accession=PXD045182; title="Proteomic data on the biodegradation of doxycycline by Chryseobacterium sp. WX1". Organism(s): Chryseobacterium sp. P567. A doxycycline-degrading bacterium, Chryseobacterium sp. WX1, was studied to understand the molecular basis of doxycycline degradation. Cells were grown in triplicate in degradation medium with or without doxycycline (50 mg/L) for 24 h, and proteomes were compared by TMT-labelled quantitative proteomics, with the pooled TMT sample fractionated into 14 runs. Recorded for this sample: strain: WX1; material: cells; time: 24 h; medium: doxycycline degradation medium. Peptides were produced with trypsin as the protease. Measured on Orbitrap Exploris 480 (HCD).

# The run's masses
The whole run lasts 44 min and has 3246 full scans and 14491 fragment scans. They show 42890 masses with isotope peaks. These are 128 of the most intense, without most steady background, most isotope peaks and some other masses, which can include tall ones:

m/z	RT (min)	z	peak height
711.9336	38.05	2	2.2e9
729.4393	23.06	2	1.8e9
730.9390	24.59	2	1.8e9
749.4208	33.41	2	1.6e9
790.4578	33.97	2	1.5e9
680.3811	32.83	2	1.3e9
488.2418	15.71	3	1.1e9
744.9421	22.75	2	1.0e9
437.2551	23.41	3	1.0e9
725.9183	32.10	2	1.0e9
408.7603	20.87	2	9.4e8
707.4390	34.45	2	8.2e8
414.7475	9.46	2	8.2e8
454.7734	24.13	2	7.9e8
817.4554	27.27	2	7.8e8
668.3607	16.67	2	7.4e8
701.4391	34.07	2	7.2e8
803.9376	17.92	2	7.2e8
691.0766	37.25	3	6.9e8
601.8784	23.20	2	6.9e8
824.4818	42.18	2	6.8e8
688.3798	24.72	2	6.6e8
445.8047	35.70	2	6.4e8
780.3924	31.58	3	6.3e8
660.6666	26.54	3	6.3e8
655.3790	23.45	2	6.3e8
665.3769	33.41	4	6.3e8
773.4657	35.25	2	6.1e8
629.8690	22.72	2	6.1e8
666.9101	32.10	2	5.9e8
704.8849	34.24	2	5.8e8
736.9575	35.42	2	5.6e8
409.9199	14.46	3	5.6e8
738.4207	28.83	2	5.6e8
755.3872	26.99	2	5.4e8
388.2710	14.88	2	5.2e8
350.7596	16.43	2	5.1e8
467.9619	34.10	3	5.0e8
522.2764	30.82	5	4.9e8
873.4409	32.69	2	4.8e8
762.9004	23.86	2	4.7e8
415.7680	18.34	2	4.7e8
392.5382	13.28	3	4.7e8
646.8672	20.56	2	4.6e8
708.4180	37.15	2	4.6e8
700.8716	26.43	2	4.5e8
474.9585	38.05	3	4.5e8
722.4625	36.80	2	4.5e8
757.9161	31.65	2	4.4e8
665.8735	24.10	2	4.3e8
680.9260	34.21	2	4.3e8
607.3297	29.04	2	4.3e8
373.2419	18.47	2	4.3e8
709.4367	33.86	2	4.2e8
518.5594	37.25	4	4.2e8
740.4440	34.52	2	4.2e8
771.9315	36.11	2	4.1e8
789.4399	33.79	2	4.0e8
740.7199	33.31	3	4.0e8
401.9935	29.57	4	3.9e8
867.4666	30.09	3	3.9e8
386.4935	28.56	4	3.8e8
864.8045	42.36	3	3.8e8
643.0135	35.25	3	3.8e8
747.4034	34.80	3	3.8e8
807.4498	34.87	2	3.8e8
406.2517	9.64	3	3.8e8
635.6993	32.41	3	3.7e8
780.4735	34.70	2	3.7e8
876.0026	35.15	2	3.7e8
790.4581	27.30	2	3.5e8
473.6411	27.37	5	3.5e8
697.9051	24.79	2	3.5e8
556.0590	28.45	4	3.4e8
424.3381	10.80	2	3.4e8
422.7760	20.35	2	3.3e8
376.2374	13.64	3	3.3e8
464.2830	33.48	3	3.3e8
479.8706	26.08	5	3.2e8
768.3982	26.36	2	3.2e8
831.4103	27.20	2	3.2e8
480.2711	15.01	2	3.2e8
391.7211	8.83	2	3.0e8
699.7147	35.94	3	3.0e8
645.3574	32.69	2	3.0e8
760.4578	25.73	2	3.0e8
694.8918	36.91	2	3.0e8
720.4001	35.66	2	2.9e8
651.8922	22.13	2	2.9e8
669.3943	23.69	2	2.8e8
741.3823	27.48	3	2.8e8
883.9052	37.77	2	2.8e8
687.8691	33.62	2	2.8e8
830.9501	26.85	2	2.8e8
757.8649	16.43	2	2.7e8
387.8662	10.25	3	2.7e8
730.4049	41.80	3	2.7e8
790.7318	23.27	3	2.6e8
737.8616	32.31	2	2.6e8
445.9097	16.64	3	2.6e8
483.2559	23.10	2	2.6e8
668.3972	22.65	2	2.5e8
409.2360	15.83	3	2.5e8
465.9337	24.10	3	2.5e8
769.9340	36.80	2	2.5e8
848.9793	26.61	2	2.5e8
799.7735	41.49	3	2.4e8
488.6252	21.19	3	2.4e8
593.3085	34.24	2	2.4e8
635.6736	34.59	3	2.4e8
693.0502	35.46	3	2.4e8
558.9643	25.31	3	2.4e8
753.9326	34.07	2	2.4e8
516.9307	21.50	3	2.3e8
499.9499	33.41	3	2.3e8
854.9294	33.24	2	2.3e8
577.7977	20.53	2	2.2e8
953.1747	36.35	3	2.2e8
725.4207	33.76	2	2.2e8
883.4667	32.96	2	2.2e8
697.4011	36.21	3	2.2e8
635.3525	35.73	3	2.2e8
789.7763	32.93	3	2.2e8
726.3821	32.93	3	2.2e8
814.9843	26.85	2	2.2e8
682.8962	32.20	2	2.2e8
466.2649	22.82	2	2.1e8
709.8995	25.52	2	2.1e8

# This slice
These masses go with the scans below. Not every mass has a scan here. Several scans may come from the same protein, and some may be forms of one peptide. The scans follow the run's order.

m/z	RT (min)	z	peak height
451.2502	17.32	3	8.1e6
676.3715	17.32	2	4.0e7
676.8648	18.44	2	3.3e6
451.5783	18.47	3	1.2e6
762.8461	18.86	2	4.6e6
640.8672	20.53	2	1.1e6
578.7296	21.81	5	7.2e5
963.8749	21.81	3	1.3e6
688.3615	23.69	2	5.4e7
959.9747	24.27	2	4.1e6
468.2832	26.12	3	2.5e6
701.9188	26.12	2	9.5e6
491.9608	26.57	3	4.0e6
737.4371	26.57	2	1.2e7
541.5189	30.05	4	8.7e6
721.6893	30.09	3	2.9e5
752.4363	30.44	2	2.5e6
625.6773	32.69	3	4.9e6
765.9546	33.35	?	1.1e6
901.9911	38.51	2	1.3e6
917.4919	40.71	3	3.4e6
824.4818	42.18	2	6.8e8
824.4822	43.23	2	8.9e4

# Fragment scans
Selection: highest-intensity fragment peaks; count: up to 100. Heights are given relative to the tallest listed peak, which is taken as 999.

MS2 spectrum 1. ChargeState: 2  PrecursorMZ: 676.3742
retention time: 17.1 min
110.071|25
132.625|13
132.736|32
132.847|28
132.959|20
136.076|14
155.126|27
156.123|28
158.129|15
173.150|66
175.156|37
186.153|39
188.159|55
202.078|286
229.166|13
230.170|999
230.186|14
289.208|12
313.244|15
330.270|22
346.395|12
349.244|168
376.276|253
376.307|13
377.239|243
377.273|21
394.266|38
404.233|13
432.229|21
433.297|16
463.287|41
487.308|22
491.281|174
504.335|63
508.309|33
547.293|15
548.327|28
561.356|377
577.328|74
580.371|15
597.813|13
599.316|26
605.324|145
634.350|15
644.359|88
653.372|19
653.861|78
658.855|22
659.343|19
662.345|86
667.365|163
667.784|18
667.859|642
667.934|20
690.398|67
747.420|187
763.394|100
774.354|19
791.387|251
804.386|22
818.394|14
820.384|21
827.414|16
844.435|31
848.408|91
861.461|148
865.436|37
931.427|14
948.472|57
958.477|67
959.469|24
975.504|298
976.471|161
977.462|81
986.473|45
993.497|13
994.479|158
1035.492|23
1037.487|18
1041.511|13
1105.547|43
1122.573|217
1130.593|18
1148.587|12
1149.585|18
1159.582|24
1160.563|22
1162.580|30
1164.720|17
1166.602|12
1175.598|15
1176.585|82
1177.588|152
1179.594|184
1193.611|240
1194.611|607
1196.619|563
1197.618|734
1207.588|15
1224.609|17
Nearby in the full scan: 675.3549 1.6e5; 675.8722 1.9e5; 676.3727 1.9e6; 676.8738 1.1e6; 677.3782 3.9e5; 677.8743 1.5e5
Peptide call: (tmt)-FNNGEGQK(tmt) 99%
From: a variant or close relative of Uncharacterized protein (EG352_20525, A0A1Z3VX22, Chryseobacterium indologenes)
Peak labels: 230.170 -> cleaved tag | 349.244 -> a1 | 376.276 -> y1 | 377.239 -> b1 | 463.287 -> a2 | 487.308 -> y2-NH3 | 491.281 -> b2 | 504.335 -> y2 | 561.356 -> y3 | 577.328 -> a3 | 605.324 -> b3 | 634.350 -> a4 | 662.345 -> b4 | 667.365 -> parent-H2O(2+) | 667.859 -> parent-NH3(2+) | 690.398 -> y4 | 747.420 -> y5 | 763.394 -> a5 | 791.387 -> b5 | 844.435 -> y6-NH3 | 848.408 -> b6 | 861.461 -> y6 | 948.472 -> a7 | 958.477 -> y7-NH3 | 975.504 -> y7 | 976.471 -> b7

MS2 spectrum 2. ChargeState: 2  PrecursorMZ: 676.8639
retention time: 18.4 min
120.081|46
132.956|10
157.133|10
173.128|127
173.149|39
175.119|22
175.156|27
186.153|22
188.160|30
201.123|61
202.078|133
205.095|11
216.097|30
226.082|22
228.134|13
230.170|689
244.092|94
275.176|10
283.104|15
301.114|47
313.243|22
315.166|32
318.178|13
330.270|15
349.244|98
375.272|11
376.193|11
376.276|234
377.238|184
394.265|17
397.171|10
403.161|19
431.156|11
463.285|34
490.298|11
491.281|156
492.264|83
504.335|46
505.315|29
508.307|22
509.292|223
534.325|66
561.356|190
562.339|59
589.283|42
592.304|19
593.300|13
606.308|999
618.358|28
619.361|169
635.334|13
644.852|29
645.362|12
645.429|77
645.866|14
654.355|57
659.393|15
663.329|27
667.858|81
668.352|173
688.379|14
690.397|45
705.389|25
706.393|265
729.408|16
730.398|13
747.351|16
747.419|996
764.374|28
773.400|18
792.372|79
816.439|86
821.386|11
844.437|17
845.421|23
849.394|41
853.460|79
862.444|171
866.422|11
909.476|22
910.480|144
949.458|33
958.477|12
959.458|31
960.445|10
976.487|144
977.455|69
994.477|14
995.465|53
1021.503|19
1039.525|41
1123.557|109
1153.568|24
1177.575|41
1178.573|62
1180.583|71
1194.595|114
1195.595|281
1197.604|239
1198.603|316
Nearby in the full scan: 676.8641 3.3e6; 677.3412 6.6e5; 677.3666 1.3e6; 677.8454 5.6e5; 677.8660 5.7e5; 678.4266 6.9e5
Against scan 1, the neutral mass is about 0.98 Da heavier. Shared peaks include that scan's b1, b2, y1, y2, y3, y4 and y5. Shifted by that mass: that scan's b3 to 606.308, b4 to 663.329, b5 to 792.372, b6 to 849.394, b7 to 977.455.
Peptide call: (tmt)-FNN(deam)GEGQK(tmt) 99%
From: a variant or close relative of Uncharacterized protein (EG352_20525, A0A1Z3VX22, Chryseobacterium indologenes)
Peak labels: 120.081 -> Imm-F | 226.082 -> GEG-H2O internal | 230.170 -> cleaved tag | 244.092 -> GEG internal | 349.244 -> a1 | 376.276 -> y1 | 377.238 -> b1 | 463.285 -> a2 | 491.281 -> b2 | 504.335 -> y2 | 561.356 -> y3 | 589.283 -> b3-NH3 | 606.308 -> b3 | 635.334 -> a4 | 663.329 -> b4 | 667.858 -> parent-H2O(2+) | 668.352 -> parent-NH3(2+) | 690.397 -> y4 | 729.408 -> y5-H2O | 730.398 -> y5-NH3 | 747.419 -> y5 | 764.374 -> a5 | 792.372 -> b5 | 844.437 -> y6-H2O | 845.421 -> y6-NH3 | 849.394 -> b6 | 862.444 -> y6 | 949.458 -> a7 | 958.477 -> y7-H2O | 976.487 -> y7 | 977.455 -> b7

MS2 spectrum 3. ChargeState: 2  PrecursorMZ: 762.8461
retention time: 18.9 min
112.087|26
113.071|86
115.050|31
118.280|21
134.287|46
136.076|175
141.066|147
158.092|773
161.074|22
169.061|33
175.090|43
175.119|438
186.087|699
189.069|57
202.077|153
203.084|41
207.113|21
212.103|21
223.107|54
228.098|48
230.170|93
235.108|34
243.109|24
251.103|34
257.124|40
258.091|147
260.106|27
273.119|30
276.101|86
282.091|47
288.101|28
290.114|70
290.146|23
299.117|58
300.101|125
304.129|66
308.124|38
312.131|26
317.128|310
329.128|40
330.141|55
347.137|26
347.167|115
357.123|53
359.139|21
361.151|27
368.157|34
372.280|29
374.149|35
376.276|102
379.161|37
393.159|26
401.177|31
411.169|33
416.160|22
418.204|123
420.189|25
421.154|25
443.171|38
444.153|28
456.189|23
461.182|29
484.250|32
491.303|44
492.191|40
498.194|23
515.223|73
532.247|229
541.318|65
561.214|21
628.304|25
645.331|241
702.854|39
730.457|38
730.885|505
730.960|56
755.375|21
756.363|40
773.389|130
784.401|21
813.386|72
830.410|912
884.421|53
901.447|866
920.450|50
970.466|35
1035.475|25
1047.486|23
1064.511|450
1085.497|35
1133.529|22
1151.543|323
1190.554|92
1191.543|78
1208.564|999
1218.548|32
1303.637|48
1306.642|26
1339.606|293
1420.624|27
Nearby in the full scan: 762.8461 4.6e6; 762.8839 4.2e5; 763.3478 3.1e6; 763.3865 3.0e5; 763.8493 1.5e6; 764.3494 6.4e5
Peptide call: NAMGSYAGQLNAGDR 99%
From: Cytochrome c (EU348_18240, A0A411DRL5, Chryseobacterium indologenes)
Peak labels: 112.087 -> Imm-R-NH3 | 136.076 -> Imm-Y | 158.092 -> a2 | 161.074 -> MG-CO internal | 169.061 -> b2-NH3 | 175.090 -> AM-CO internal | 175.119 -> y1 | 186.087 -> b2 | 189.069 -> MG internal | 203.084 -> AM internal | 207.113 -> YA-CO internal | 223.107 -> SY-CO internal | 235.108 -> YA internal | 243.109 -> NAG internal | 251.103 -> SY internal | 257.124 -> AGQ internal | 258.091 -> MGS-H2O internal | 260.106 -> AMG internal | 273.119 -> y2-NH3 | 276.101 -> MGS internal | 290.114 -> GSY-H2O internal | 290.146 -> y2 | 299.117 -> b3-H2O | 300.101 -> b3-NH3 | 308.124 -> GSY internal | 317.128 -> b3 | 330.141 -> y3-NH3 | 347.137 -> AMGS internal | 347.167 -> y3 | 357.123 -> b4-NH3 | 374.149 -> b4 | 379.161 -> GSYA internal | 401.177 -> y4-NH3 | 418.204 -> y4 | 420.189 -> YAGQ internal | 443.171 -> b5-H2O | 444.153 -> b5-NH3 | 461.182 -> b5 | 515.223 -> y5-NH3 | 532.247 -> y5 | 628.304 -> y6-NH3 | 645.331 -> y6 | 755.375 -> y7-H2O | 756.363 -> y7-NH3 | 773.389 -> y7 | 813.386 -> y8-NH3 | 830.410 -> y8 | 884.421 -> y9-NH3 | 901.447 -> y9 | 1047.486 -> y10-NH3 | 1064.511 -> y10 | 1133.529 -> y11-H2O | 1151.543 -> y11 | 1190.554 -> y12-H2O | 1191.543 -> y12-NH3 | 1208.564 -> y12 | 1339.606 -> y13

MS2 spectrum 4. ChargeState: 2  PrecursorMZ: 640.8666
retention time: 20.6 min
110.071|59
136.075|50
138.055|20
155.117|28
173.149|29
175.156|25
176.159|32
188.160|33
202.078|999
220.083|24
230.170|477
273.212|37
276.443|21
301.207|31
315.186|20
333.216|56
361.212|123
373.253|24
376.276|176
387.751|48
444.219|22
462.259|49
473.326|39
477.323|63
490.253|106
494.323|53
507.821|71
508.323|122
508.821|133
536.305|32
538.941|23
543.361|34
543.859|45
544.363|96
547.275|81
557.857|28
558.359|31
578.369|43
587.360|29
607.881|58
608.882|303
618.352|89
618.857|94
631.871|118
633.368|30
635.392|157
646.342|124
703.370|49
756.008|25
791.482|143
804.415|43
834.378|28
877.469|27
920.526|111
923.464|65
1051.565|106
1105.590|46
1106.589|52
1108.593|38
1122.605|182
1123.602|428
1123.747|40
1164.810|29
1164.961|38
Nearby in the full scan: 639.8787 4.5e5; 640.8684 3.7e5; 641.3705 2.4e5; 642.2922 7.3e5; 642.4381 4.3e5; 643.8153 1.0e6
Peptide call: (tmt)-MEGVGTTK(tmt) 99%
From: DUF6759 domain-containing protein (EU348_01670, A0A411DHU9, Chryseobacterium indologenes)
Peak labels: 230.170 -> cleaved tag | 333.216 -> a1 | 361.212 -> b1 | 376.276 -> y1 | 462.259 -> a2 | 477.323 -> y2 | 490.253 -> b2 | 547.275 -> b3 | 578.369 -> y3 | 618.352 -> a4 | 635.392 -> y4 | 646.342 -> b4 | 703.370 -> b5 | 791.482 -> y6 | 804.415 -> b6 | 920.526 -> y7

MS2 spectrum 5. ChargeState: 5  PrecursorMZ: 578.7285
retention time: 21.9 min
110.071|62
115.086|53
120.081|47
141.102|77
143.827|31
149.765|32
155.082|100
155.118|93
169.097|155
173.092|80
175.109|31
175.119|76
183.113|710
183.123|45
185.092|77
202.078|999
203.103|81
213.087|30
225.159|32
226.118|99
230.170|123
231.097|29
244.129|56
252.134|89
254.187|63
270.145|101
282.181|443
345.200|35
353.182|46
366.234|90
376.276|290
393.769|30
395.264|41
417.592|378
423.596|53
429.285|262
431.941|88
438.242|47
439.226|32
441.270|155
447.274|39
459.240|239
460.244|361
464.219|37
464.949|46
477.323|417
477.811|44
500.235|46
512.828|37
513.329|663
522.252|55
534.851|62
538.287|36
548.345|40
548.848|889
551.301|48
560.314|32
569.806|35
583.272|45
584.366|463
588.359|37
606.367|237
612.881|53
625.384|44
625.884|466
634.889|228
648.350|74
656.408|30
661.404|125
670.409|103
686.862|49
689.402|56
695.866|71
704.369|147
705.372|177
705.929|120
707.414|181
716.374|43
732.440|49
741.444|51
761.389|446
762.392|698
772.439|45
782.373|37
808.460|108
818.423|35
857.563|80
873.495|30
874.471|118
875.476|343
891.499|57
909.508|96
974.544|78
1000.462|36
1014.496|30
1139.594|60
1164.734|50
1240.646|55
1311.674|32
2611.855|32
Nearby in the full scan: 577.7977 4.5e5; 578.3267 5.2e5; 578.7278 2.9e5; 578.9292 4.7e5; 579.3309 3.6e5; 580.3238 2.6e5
Peptide call: (tmt)-K(tmt)GAAAPAAATAAAPATTETTTETK(tmt) 99%
From: Cytochrome c (EU348_18240, A0A411DRL5, Chryseobacterium indologenes)
Peak labels: 226.118 -> AAT-H2O internal | 230.170 -> cleaved tag | 244.129 -> AAT internal | 252.134 -> PAT-H2O internal | 270.145 -> PAT internal | 376.276 -> y1 | 393.769 -> b4(2+) | 429.285 -> b5(2+) | 477.323 -> y2 | 477.811 -> b6(2+) | 500.235 -> PATTE internal | 513.329 -> b7(2+) | 548.848 -> b8(2+) | 584.366 -> b9(2+) | 588.359 -> y3-H2O | 606.367 -> y3 | 625.884 -> b10-H2O(2+) | 634.889 -> b10(2+) | 661.404 -> b11-H2O(2+) | 670.409 -> b11(2+) | 689.402 -> y4-H2O | 695.866 -> y11-H2O(2+) | 705.929 -> b12(2+) | 707.414 -> y4 | 732.440 -> b13-H2O(2+) | 741.444 -> b13(2+) | 808.460 -> y5 | 857.563 -> b5 | 891.499 -> y6-H2O | 909.508 -> y6 | 1139.594 -> y8 | 1240.646 -> y9 | 1311.674 -> y10

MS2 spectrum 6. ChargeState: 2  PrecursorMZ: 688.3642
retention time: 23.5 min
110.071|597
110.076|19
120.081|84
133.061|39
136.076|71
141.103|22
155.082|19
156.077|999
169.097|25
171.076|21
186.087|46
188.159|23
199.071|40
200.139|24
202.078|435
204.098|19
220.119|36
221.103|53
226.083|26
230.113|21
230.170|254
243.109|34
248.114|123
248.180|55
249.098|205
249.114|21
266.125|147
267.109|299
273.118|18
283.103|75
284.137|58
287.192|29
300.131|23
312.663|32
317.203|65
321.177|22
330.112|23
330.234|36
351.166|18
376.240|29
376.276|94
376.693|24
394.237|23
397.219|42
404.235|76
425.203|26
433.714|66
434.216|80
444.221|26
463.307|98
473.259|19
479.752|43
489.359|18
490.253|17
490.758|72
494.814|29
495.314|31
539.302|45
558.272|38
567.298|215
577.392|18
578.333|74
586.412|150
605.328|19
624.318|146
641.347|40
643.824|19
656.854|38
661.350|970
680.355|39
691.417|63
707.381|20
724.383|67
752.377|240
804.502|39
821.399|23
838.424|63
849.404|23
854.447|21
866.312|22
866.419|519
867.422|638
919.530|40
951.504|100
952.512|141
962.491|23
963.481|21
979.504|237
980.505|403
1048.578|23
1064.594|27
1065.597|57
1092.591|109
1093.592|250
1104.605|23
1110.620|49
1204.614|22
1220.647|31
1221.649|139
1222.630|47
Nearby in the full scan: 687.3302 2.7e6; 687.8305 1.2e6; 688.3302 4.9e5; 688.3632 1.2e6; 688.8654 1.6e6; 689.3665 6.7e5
Peptide call: (tmt)-SSYGQNLLQH 99%
From: Ribonuclease Y (rny, A0A411DLU8, Chryseobacterium indologenes)
Peak labels: 110.071 -> Imm-H | 136.076 -> Imm-Y | 156.077 -> y1 | 230.170 -> cleaved tag | 266.125 -> y2-H2O | 267.109 -> y2-NH3 | 284.137 -> y2 | 300.131 -> GQN internal | 317.203 -> b1 | 376.240 -> a2 | 397.219 -> y3 | 404.235 -> b2 | 539.302 -> a3 | 567.298 -> b3 | 624.318 -> b4 | 724.383 -> a5 | 752.377 -> b5 | 838.424 -> a6 | 866.419 -> b6 | 951.504 -> a7 | 979.504 -> b7 | 1064.594 -> a8 | 1092.591 -> b8 | 1220.647 -> b9

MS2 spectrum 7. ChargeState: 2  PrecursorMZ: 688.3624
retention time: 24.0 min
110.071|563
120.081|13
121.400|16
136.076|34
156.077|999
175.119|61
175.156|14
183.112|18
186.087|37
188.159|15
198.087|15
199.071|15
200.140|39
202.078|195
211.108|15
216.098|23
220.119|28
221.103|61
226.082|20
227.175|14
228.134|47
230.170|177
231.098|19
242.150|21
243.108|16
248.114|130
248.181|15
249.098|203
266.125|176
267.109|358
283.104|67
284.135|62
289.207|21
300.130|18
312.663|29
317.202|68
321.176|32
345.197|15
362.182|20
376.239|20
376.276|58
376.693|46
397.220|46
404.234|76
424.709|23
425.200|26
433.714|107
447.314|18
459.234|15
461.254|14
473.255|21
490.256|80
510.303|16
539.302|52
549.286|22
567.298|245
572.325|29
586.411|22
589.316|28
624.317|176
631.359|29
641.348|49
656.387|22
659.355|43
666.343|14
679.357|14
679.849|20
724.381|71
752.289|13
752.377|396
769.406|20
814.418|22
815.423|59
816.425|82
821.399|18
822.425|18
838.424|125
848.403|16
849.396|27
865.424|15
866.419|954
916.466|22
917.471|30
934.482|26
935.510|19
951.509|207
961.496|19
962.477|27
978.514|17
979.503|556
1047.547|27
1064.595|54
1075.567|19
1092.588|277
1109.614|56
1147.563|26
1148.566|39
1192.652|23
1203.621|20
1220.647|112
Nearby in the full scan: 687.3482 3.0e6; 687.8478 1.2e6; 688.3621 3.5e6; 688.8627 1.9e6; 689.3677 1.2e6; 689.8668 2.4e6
The same precursor as scan 6. Shared peaks include that scan's b5, b6, b7, b8, b9, y1, y2 and y3.
Peptide call: (tmt)-SSYGQNLLQH 99%
From: Ribonuclease Y (rny, A0A411DLU8, Chryseobacterium indologenes)
Peak labels: 110.071 -> Imm-H | 136.076 -> Imm-Y | 156.077 -> y1 | 186.087 -> GQ internal | 200.140 -> NL-CO internal | 227.175 -> LL internal | 228.134 -> NL internal | 230.170 -> cleaved tag | 242.150 -> LQ internal | 243.108 -> QN internal | 266.125 -> y2-H2O | 267.109 -> y2-NH3 | 284.135 -> y2 | 289.207 -> a1 | 300.130 -> GQN internal | 317.202 -> b1 | 376.239 -> a2 | 397.220 -> y3 | 404.234 -> b2 | 510.303 -> y4 | 539.302 -> a3 | 549.286 -> b3-H2O | 567.298 -> b3 | 624.317 -> b4 | 679.357 -> parent-H2O(2+) | 679.849 -> parent-NH3(2+) | 724.381 -> a5 | 752.377 -> b5 | 838.424 -> a6 | 848.403 -> b6-H2O | 849.396 -> b6-NH3 | 866.419 -> b6 | 951.509 -> a7 | 961.496 -> b7-H2O | 962.477 -> b7-NH3 | 979.503 -> b7 | 1064.595 -> a8 | 1075.567 -> b8-NH3 | 1092.588 -> b8 | 1192.652 -> a9 | 1203.621 -> b9-NH3 | 1220.647 -> b9

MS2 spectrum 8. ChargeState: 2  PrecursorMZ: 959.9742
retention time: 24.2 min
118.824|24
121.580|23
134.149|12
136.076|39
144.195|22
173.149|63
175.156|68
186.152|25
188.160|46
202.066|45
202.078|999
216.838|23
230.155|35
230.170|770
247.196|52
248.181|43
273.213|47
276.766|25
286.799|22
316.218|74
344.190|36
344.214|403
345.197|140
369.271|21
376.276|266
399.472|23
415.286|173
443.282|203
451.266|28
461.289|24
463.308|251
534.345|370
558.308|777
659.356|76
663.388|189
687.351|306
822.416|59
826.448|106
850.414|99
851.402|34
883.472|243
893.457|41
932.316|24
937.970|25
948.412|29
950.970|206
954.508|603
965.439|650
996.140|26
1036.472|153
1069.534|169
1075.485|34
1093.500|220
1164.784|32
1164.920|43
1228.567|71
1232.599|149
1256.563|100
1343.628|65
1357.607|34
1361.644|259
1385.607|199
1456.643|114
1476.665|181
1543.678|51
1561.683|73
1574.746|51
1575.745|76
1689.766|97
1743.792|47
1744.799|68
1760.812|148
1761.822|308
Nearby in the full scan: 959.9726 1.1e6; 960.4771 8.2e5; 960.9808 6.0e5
Peptide call: (tmt)-NVDEYN(deam)AGYEASK(tmt) 99%
From: Cytochrome c (EU348_18240, A0A411DRL5, Chryseobacterium indologenes)
Peak labels: 136.076 -> Imm-Y | 230.170 -> cleaved tag | 316.218 -> a1 | 344.214 -> b1 | 376.276 -> y1 | 415.286 -> a2 | 443.282 -> b2 | 463.308 -> y2 | 534.345 -> y3 | 558.308 -> b3 | 659.356 -> a4 | 663.388 -> y4 | 687.351 -> b4 | 822.416 -> a5 | 826.448 -> y5 | 850.414 -> b5 | 883.472 -> y6 | 948.412 -> b6-NH3 | 950.970 -> parent-H2O(2+) | 954.508 -> y7 | 965.439 -> b6 | 1036.472 -> b7 | 1069.534 -> y8 | 1075.485 -> b8-H2O | 1093.500 -> b8 | 1228.567 -> a9 | 1232.599 -> y9 | 1256.563 -> b9 | 1343.628 -> y10-H2O | 1357.607 -> a10 | 1361.644 -> y10 | 1385.607 -> b10 | 1456.643 -> b11 | 1476.665 -> y11 | 1543.678 -> b12 | 1575.745 -> y12

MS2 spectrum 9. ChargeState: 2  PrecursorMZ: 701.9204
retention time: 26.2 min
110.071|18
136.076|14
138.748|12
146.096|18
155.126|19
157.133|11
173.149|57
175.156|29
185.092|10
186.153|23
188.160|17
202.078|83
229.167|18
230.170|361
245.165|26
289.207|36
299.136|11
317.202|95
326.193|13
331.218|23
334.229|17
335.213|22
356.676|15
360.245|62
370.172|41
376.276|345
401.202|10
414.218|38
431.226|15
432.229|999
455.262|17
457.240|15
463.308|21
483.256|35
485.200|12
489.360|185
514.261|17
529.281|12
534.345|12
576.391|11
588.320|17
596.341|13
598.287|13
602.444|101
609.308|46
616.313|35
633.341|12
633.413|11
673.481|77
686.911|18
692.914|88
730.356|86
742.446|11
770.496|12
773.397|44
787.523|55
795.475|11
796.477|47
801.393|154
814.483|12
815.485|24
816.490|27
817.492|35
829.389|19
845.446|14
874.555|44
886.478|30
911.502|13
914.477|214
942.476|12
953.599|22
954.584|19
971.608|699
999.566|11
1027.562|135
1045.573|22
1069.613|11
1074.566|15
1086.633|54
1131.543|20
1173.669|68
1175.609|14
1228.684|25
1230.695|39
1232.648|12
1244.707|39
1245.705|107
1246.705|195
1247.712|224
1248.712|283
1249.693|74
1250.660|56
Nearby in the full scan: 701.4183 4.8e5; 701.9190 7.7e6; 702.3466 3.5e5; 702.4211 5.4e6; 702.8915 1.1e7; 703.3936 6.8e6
Peptide call: (tmt)-SDPSNALIK(tmt) 99%
From: Uncharacterized protein (EG352_20525, A0A1Z3VX22, Chryseobacterium indologenes)
Peak labels: 185.092 -> PS internal | 230.170 -> cleaved tag | 289.207 -> a1 | 299.136 -> PSN internal | 317.202 -> b1 | 370.172 -> PSNA internal | 376.276 -> y1 | 414.218 -> b2-H2O | 432.229 -> b2 | 483.256 -> PSNAL internal | 489.360 -> y2 | 529.281 -> b3 | 588.320 -> a4 | 596.341 -> PSNALI internal | 602.444 -> y3 | 616.313 -> b4 | 673.481 -> y4 | 692.914 -> parent-H2O(2+) | 730.356 -> b5 | 770.496 -> y5-NH3 | 773.397 -> a6 | 787.523 -> y5 | 801.393 -> b6 | 874.555 -> y6 | 886.478 -> a7 | 914.477 -> b7 | 953.599 -> y7-H2O | 954.584 -> y7-NH3 | 971.608 -> y7 | 999.566 -> a8 | 1027.562 -> b8 | 1069.613 -> y8-NH3 | 1086.633 -> y8

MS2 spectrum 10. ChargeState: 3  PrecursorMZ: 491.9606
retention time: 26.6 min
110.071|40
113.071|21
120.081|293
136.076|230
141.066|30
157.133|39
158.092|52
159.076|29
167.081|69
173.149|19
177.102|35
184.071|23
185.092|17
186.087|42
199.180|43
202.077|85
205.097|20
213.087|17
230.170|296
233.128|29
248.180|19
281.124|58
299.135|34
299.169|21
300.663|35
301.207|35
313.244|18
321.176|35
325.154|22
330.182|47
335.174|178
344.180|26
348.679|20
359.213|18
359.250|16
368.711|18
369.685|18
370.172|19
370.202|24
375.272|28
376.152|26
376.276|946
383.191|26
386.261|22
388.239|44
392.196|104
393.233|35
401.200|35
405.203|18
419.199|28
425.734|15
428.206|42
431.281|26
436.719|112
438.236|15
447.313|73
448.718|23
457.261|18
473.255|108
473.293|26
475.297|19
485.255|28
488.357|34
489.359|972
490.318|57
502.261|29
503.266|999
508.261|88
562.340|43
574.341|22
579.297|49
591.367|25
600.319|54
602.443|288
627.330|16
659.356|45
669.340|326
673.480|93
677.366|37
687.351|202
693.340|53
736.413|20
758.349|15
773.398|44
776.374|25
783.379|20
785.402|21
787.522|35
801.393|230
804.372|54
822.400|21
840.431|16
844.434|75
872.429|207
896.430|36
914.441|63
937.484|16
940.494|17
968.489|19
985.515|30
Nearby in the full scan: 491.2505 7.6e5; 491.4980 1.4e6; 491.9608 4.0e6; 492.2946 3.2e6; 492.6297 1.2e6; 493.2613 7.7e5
Relative to scan 9, this peptide measures about 71.03 Da heavier. Recurring here: that scan's y1, y2, y3, y4 and y5. Moved by the same mass: that scan's b1 to 388.239 (b2 here), b2 to 503.266 (b3 here), b3 to 600.319 (b4 here), b4 to 687.351 (b5 here), b5 to 801.393 (b6 here).
Peptide call: (tmt)-ASDPSNALIK(tmt) 99%
From: Uncharacterized protein (EG352_20525, A0A1Z3VX22, Chryseobacterium indologenes)
Peak labels: 158.092 -> NA-CO internal | 167.081 -> PS-H2O internal | 185.092 -> PS internal | 186.087 -> NA internal | 213.087 -> DP internal | 230.170 -> cleaved tag | 281.124 -> PSN-H2O internal | 299.135 -> PSN internal | 299.169 -> NAL internal | 301.207 -> b1 | 359.250 -> y1-NH3 | 370.172 -> PSNA internal | 376.276 -> y1 | 388.239 -> b2 | 485.255 -> b3-H2O | 489.359 -> y2 | 503.266 -> b3 | 600.319 -> b4 | 602.443 -> y3 | 659.356 -> a5 | 669.340 -> b5-H2O | 673.480 -> y4 | 687.351 -> b5 | 773.398 -> a6 | 783.379 -> b6-H2O | 787.522 -> y5 | 801.393 -> b6 | 844.434 -> a7 | 872.429 -> b7 | 968.489 -> b8-NH3 | 985.515 -> b8

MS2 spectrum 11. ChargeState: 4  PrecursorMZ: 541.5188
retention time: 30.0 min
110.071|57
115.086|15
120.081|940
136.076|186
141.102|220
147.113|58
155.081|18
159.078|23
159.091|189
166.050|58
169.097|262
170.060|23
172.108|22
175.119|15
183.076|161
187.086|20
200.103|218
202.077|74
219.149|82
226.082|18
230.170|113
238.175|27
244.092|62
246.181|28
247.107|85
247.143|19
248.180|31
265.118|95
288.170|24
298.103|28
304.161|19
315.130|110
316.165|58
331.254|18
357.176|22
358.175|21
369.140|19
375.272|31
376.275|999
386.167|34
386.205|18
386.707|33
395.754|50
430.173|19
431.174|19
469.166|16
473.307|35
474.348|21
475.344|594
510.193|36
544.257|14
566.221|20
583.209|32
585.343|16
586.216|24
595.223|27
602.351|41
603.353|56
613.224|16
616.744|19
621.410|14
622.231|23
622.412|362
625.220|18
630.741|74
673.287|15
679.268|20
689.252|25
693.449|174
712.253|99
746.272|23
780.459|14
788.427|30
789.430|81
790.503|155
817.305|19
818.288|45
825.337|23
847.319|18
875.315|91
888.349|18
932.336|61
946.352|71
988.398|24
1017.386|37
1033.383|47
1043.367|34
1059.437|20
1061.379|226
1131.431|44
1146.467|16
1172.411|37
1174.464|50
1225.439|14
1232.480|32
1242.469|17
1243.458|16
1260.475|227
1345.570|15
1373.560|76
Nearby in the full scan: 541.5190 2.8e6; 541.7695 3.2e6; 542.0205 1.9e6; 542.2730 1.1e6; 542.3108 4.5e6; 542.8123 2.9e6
Peptide call: AQDAYSDHENEIPAFVK(tmt) 99%
From: Cytochrome c (EU348_18240, A0A411DRL5, Chryseobacterium indologenes)
Peak labels: 110.071 -> Imm-H | 120.081 -> Imm-F | 136.076 -> Imm-Y | 141.102 -> PA-CO internal | 169.097 -> PA internal | 172.108 -> a2 | 183.076 -> b2-NH3 | 200.103 -> b2 | 219.149 -> FV-CO internal | 230.170 -> cleaved tag | 238.175 -> y2(2+) | 244.092 -> QD internal | 247.143 -> FV internal | 298.103 -> b3-NH3 | 315.130 -> b3 | 316.165 -> PAF internal | 357.176 -> NEI internal | 369.140 -> b4-NH3 | 376.275 -> y1 | 386.167 -> b4 | 395.754 -> y5(2+) | 469.166 -> SDHE internal | 475.344 -> y2 | 510.193 -> HENE internal | 566.221 -> b10(2+) | 622.231 -> b11-NH3(2+) | 622.412 -> y3 | 630.741 -> b11(2+) | 693.449 -> y4 | 790.503 -> y5 | 888.349 -> b8 | 1017.386 -> b9 | 1131.431 -> b10 | 1232.480 -> a11 | 1242.469 -> b11-H2O | 1243.458 -> b11-NH3 | 1260.475 -> b11 | 1345.570 -> a12 | 1373.560 -> b12

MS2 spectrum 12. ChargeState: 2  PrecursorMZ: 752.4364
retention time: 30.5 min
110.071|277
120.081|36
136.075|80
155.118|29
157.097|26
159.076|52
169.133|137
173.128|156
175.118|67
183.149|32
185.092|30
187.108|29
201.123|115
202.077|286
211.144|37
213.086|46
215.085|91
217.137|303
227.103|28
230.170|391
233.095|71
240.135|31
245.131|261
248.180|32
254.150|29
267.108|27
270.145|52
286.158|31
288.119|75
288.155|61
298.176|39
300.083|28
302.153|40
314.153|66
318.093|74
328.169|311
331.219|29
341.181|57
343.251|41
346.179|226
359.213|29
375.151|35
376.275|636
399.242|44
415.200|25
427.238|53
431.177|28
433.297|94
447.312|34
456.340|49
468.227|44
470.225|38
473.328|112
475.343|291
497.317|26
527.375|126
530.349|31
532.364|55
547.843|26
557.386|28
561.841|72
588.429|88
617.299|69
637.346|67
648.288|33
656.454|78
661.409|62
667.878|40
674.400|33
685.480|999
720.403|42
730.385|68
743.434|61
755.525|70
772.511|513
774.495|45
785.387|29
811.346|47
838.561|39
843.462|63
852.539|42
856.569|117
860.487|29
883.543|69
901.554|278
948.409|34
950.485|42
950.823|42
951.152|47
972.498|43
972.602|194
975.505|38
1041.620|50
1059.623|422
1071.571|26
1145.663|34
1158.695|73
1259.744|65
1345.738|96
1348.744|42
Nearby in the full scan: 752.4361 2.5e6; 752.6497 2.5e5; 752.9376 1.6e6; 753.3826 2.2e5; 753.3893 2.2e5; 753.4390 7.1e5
Peptide call: (tmt)-EEEIIEVGK(tmt) 85%
From: Ribonuclease Y (rny, A0A411DLU8, Chryseobacterium indologenes)
Peak labels: 230.170 -> cleaved tag | 331.219 -> a1 | 359.213 -> b1 | 376.275 -> y1 | 433.297 -> y2 | 532.364 -> y3 | 617.299 -> b3 | 661.409 -> y4 | 730.385 -> b4 | 743.434 -> parent-H2O(2+) | 774.495 -> y5 | 843.462 -> b5 | 972.498 -> b6 | 1071.571 -> b7 | 1145.663 -> y8

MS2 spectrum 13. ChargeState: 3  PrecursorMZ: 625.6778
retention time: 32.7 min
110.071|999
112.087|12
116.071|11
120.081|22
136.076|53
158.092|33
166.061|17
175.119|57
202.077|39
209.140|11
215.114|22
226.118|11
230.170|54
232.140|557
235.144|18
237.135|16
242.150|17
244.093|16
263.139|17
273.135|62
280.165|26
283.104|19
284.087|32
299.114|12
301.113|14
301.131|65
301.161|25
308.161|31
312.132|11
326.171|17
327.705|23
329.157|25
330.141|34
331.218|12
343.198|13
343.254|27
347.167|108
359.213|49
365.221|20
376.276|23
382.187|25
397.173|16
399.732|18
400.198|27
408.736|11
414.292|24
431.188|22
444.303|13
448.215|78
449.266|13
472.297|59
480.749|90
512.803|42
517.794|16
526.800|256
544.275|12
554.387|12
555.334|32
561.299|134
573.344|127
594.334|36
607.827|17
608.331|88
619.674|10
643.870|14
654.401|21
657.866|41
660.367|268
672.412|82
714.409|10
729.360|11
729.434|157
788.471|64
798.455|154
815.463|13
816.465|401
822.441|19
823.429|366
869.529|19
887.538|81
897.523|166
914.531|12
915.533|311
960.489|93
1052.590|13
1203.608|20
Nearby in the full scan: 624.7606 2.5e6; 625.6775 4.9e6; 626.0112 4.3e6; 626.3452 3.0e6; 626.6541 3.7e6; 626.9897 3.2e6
Peptide call: (tmt)-ELTVGSVHYVLTN(deam)GR 65%; else (tmt)-EITVGSVHYVLTN(deam)GR 30%
I/L variants: identical fragment masses.
From: Cytochrome c (EU348_18240, A0A411DRL5, Chryseobacterium indologenes)
Peak labels for the first candidate: 110.071 -> Imm-H | 112.087 -> Imm-R-NH3 | 136.076 -> Imm-Y | 158.092 -> y1-NH3 | 175.119 -> y1 | 209.140 -> VH-CO internal | 215.114 -> y2-NH3 | 230.170 -> cleaved tag | 232.140 -> y2 | 235.144 -> YV-CO internal | 237.135 -> VH internal | 263.139 -> YV internal | 273.135 -> HY-CO internal | 301.131 -> HY internal | 329.157 -> y3-H2O | 330.141 -> y3-NH3 | 331.218 -> a1 | 343.198 -> VGSV internal | 347.167 -> y3 | 359.213 -> b1 | 400.198 -> VHY internal | 431.188 -> y4-NH3 | 444.303 -> a2 | 448.215 -> y4 | 472.297 -> b2 | 480.749 -> y8(2+) | 517.794 -> b8-H2O(2+) | 526.800 -> b8(2+) | 544.275 -> y5-NH3 | 555.334 -> b3-H2O | 561.299 -> y5 | 573.344 -> b3 | 608.331 -> b9(2+) | 619.674 -> parent-H2O(3+) | 654.401 -> b4-H2O | 657.866 -> b10(2+) | 660.367 -> y6 | 672.412 -> b4 | 714.409 -> b11(2+) | 729.434 -> b5 | 788.471 -> a6 | 798.455 -> b6-H2O | 816.465 -> b6 | 822.441 -> b13(2+) | 823.429 -> y7 | 887.538 -> a7 | 897.523 -> b7-H2O | 915.533 -> b7 | 960.489 -> y8 | 1052.590 -> b8 | 1203.608 -> y11

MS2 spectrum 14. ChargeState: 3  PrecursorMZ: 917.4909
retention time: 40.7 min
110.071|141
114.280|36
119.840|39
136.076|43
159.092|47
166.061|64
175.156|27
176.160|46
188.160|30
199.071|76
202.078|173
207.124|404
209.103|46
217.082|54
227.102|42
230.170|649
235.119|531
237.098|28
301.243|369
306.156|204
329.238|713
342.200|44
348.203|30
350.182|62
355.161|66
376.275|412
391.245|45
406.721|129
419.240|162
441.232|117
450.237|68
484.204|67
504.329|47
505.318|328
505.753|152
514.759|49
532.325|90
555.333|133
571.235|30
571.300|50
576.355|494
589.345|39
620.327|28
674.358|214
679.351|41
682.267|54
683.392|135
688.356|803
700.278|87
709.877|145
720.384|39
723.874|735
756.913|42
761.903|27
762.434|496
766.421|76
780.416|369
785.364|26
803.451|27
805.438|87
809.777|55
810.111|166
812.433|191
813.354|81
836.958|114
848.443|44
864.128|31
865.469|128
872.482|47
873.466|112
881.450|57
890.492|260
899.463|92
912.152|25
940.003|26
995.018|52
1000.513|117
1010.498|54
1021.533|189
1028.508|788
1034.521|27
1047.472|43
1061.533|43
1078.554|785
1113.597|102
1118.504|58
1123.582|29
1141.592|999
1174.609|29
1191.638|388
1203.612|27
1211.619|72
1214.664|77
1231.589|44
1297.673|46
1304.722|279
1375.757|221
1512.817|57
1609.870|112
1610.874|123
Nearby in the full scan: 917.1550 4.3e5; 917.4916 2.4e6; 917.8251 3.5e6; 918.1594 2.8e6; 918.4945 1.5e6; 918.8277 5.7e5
Peptide call: (tmt)-VPEQESELPHALLGMQWAEK(tmt) 99%
From: Ribonuclease Y (rny, A0A411DLU8, Chryseobacterium indologenes)
Peak labels: 110.071 -> Imm-H | 159.092 -> Imm-W | 199.071 -> ES-H2O internal | 207.124 -> PH-CO internal | 209.103 -> HA internal | 217.082 -> ES internal | 227.102 -> PE internal | 230.170 -> cleaved tag | 235.119 -> PH internal | 301.243 -> a1 | 306.156 -> PHA internal | 329.238 -> b1 | 348.203 -> LPH internal | 355.161 -> PEQ internal | 376.275 -> y1 | 419.240 -> LPHA internal | 484.204 -> PEQE internal | 505.318 -> y2 | 532.325 -> PHALL internal | 555.333 -> b3 | 571.235 -> PEQES internal | 576.355 -> y3 | 589.345 -> PHALLG internal | 679.351 -> b10-H2O(2+) | 683.392 -> b4 | 688.356 -> b10(2+) | 700.278 -> PEQESE internal | 723.874 -> b11(2+) | 756.913 -> y11(2+) | 762.434 -> y4 | 780.416 -> b12(2+) | 805.438 -> y12(2+) | 812.433 -> b5 | 836.958 -> b13(2+) | 865.469 -> b14(2+) | 872.482 -> y5-H2O | 873.466 -> y5-NH3 | 881.450 -> b6-H2O | 890.492 -> y5 | 899.463 -> b6 | 995.018 -> b16(2+) | 1000.513 -> a7 | 1010.498 -> b7-H2O | 1021.533 -> y6 | 1028.508 -> b7 | 1061.533 -> y7-NH3 | 1078.554 -> y7 | 1113.597 -> a8 | 1123.582 -> b18(2+) | 1141.592 -> b8 | 1174.609 -> y8-NH3 | 1191.638 -> y8 | 1211.619 -> y19(2+) | 1304.722 -> y9 | 1375.757 -> y10 | 1512.817 -> y11 | 1609.870 -> y12 | 1610.874 -> y12 M+1

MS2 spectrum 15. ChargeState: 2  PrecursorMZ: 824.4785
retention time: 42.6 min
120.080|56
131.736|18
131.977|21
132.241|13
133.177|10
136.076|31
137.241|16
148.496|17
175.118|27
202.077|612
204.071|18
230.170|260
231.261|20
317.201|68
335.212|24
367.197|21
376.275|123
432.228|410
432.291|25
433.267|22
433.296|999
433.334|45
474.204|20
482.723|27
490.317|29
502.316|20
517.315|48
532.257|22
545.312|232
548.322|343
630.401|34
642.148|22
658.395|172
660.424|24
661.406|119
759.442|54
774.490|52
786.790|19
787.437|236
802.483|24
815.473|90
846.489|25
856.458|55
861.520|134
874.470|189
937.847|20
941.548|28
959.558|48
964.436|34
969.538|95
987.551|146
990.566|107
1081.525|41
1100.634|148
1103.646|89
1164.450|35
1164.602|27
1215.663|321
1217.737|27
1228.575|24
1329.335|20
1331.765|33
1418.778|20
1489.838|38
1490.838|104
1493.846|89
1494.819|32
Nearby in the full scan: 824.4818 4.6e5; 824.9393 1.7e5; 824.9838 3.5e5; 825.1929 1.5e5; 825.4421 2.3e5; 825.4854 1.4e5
Peptide call: (tmt)-SDILESLLN(deam)GK(tmt) 99%
From: Uncharacterized protein (EG352_20525, A0A1Z3VX22, Chryseobacterium indologenes)
Peak labels: 230.170 -> cleaved tag | 317.201 -> b1 | 376.275 -> y1 | 432.228 -> b2 | 433.296 -> y2 | 517.315 -> a3 | 545.312 -> b3 | 548.322 -> y3 | 630.401 -> a4 | 658.395 -> b4 | 661.406 -> y4 | 759.442 -> a5 | 774.490 -> y5 | 787.437 -> b5 | 815.473 -> parent-H2O(2+) | 856.458 -> b6-H2O | 861.520 -> y6 | 874.470 -> b6 | 959.558 -> a7 | 969.538 -> b7-H2O | 987.551 -> b7 | 990.566 -> y7 | 1100.634 -> b8 | 1103.646 -> y8 | 1215.663 -> b9 | 1331.765 -> y10

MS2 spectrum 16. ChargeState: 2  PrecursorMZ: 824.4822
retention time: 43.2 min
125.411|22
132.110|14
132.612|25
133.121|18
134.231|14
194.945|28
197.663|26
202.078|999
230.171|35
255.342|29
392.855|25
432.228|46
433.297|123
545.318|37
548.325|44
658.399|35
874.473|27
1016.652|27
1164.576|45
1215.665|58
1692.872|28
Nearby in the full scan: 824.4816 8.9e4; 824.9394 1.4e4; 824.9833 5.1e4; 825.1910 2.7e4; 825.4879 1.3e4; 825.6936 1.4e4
The same precursor as scan 15. Shared peaks include that scan's b2, b3, b4, b6, b9, y2 and y3.
Peptide call: (tmt)-SDILESLLN(deam)GK(tmt) 90%
From: Uncharacterized protein (EG352_20525, A0A1Z3VX22, Chryseobacterium indologenes)
Peak labels: 230.171 -> cleaved tag | 432.228 -> b2 | 433.297 -> y2 | 545.318 -> b3 | 548.325 -> y3 | 658.399 -> b4 | 874.473 -> b6 | 1215.665 -> b9

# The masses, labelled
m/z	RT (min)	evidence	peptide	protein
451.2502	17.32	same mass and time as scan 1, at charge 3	(tmt)-FNNGEGQK(tmt)	a variant or close relative of Uncharacterized protein (A0A1Z3VX22)
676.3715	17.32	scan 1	(tmt)-FNNGEGQK(tmt)	a variant or close relative of Uncharacterized protein (A0A1Z3VX22)
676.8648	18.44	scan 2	(tmt)-FNN(deam)GEGQK(tmt)	a variant or close relative of Uncharacterized protein (A0A1Z3VX22)
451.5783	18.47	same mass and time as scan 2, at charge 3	(tmt)-FNN(deam)GEGQK(tmt)	a variant or close relative of Uncharacterized protein (A0A1Z3VX22)
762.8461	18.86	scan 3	NAMGSYAGQLNAGDR	Cytochrome c (A0A411DRL5)
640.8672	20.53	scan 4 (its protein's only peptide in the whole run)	(tmt)-MEGVGTTK(tmt)	DUF6759 domain-containing protein (A0A411DHU9) (rests on one peptide)
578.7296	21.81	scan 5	(tmt)-K(tmt)GAAAPAAATAAAPATTETTTETK(tmt)	Cytochrome c (A0A411DRL5)
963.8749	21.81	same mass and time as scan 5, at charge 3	(tmt)-K(tmt)GAAAPAAATAAAPATTETTTETK(tmt)	Cytochrome c (A0A411DRL5)
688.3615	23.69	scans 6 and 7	(tmt)-SSYGQNLLQH	rny
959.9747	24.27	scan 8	(tmt)-NVDEYN(deam)AGYEASK(tmt)	Cytochrome c (A0A411DRL5)
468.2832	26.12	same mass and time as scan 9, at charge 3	(tmt)-SDPSNALIK(tmt)	Uncharacterized protein (A0A1Z3VX22)
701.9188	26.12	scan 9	(tmt)-SDPSNALIK(tmt)	Uncharacterized protein (A0A1Z3VX22)
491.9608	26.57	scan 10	(tmt)-ASDPSNALIK(tmt)	Uncharacterized protein (A0A1Z3VX22)
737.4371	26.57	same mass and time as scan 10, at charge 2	(tmt)-ASDPSNALIK(tmt)	Uncharacterized protein (A0A1Z3VX22)
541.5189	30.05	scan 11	AQDAYSDHENEIPAFVK(tmt)	Cytochrome c (A0A411DRL5)
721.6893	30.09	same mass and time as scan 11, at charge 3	AQDAYSDHENEIPAFVK(tmt)	Cytochrome c (A0A411DRL5)
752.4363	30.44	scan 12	(tmt)-EEEIIEVGK(tmt)	rny
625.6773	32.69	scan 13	(tmt)-ELTVGSVHYVLTN(deam)GR (I or L uncertain)	Cytochrome c (A0A411DRL5)
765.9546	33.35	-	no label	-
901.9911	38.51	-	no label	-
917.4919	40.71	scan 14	(tmt)-VPEQESELPHALLGMQWAEK(tmt)	rny
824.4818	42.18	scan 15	(tmt)-SDILESLLN(deam)GK(tmt)	Uncharacterized protein (A0A1Z3VX22)
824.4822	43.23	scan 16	(tmt)-SDILESLLN(deam)GK(tmt)	Uncharacterized protein (A0A1Z3VX22)

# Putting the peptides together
- Scans 1, 2, 9, 10, 15 and 16: 4 peptides of Uncharacterized protein (EG352_20525, A0A1Z3VX22, Chryseobacterium indologenes) or of its close relatives.
- Scans 3, 5, 8, 11 and 13: 5 peptides of Cytochrome c (EU348_18240, A0A411DRL5, Chryseobacterium indologenes). These scans cover residues 48-64, 94-106, 163-192 and 205-228 of its 229 residues.
- Scans 6, 7, 12 and 14: 3 peptides of Ribonuclease Y (rny, A0A411DLU8, Chryseobacterium indologenes). These scans cover residues 298-306, 332-341 and 375-394 of its 522 residues.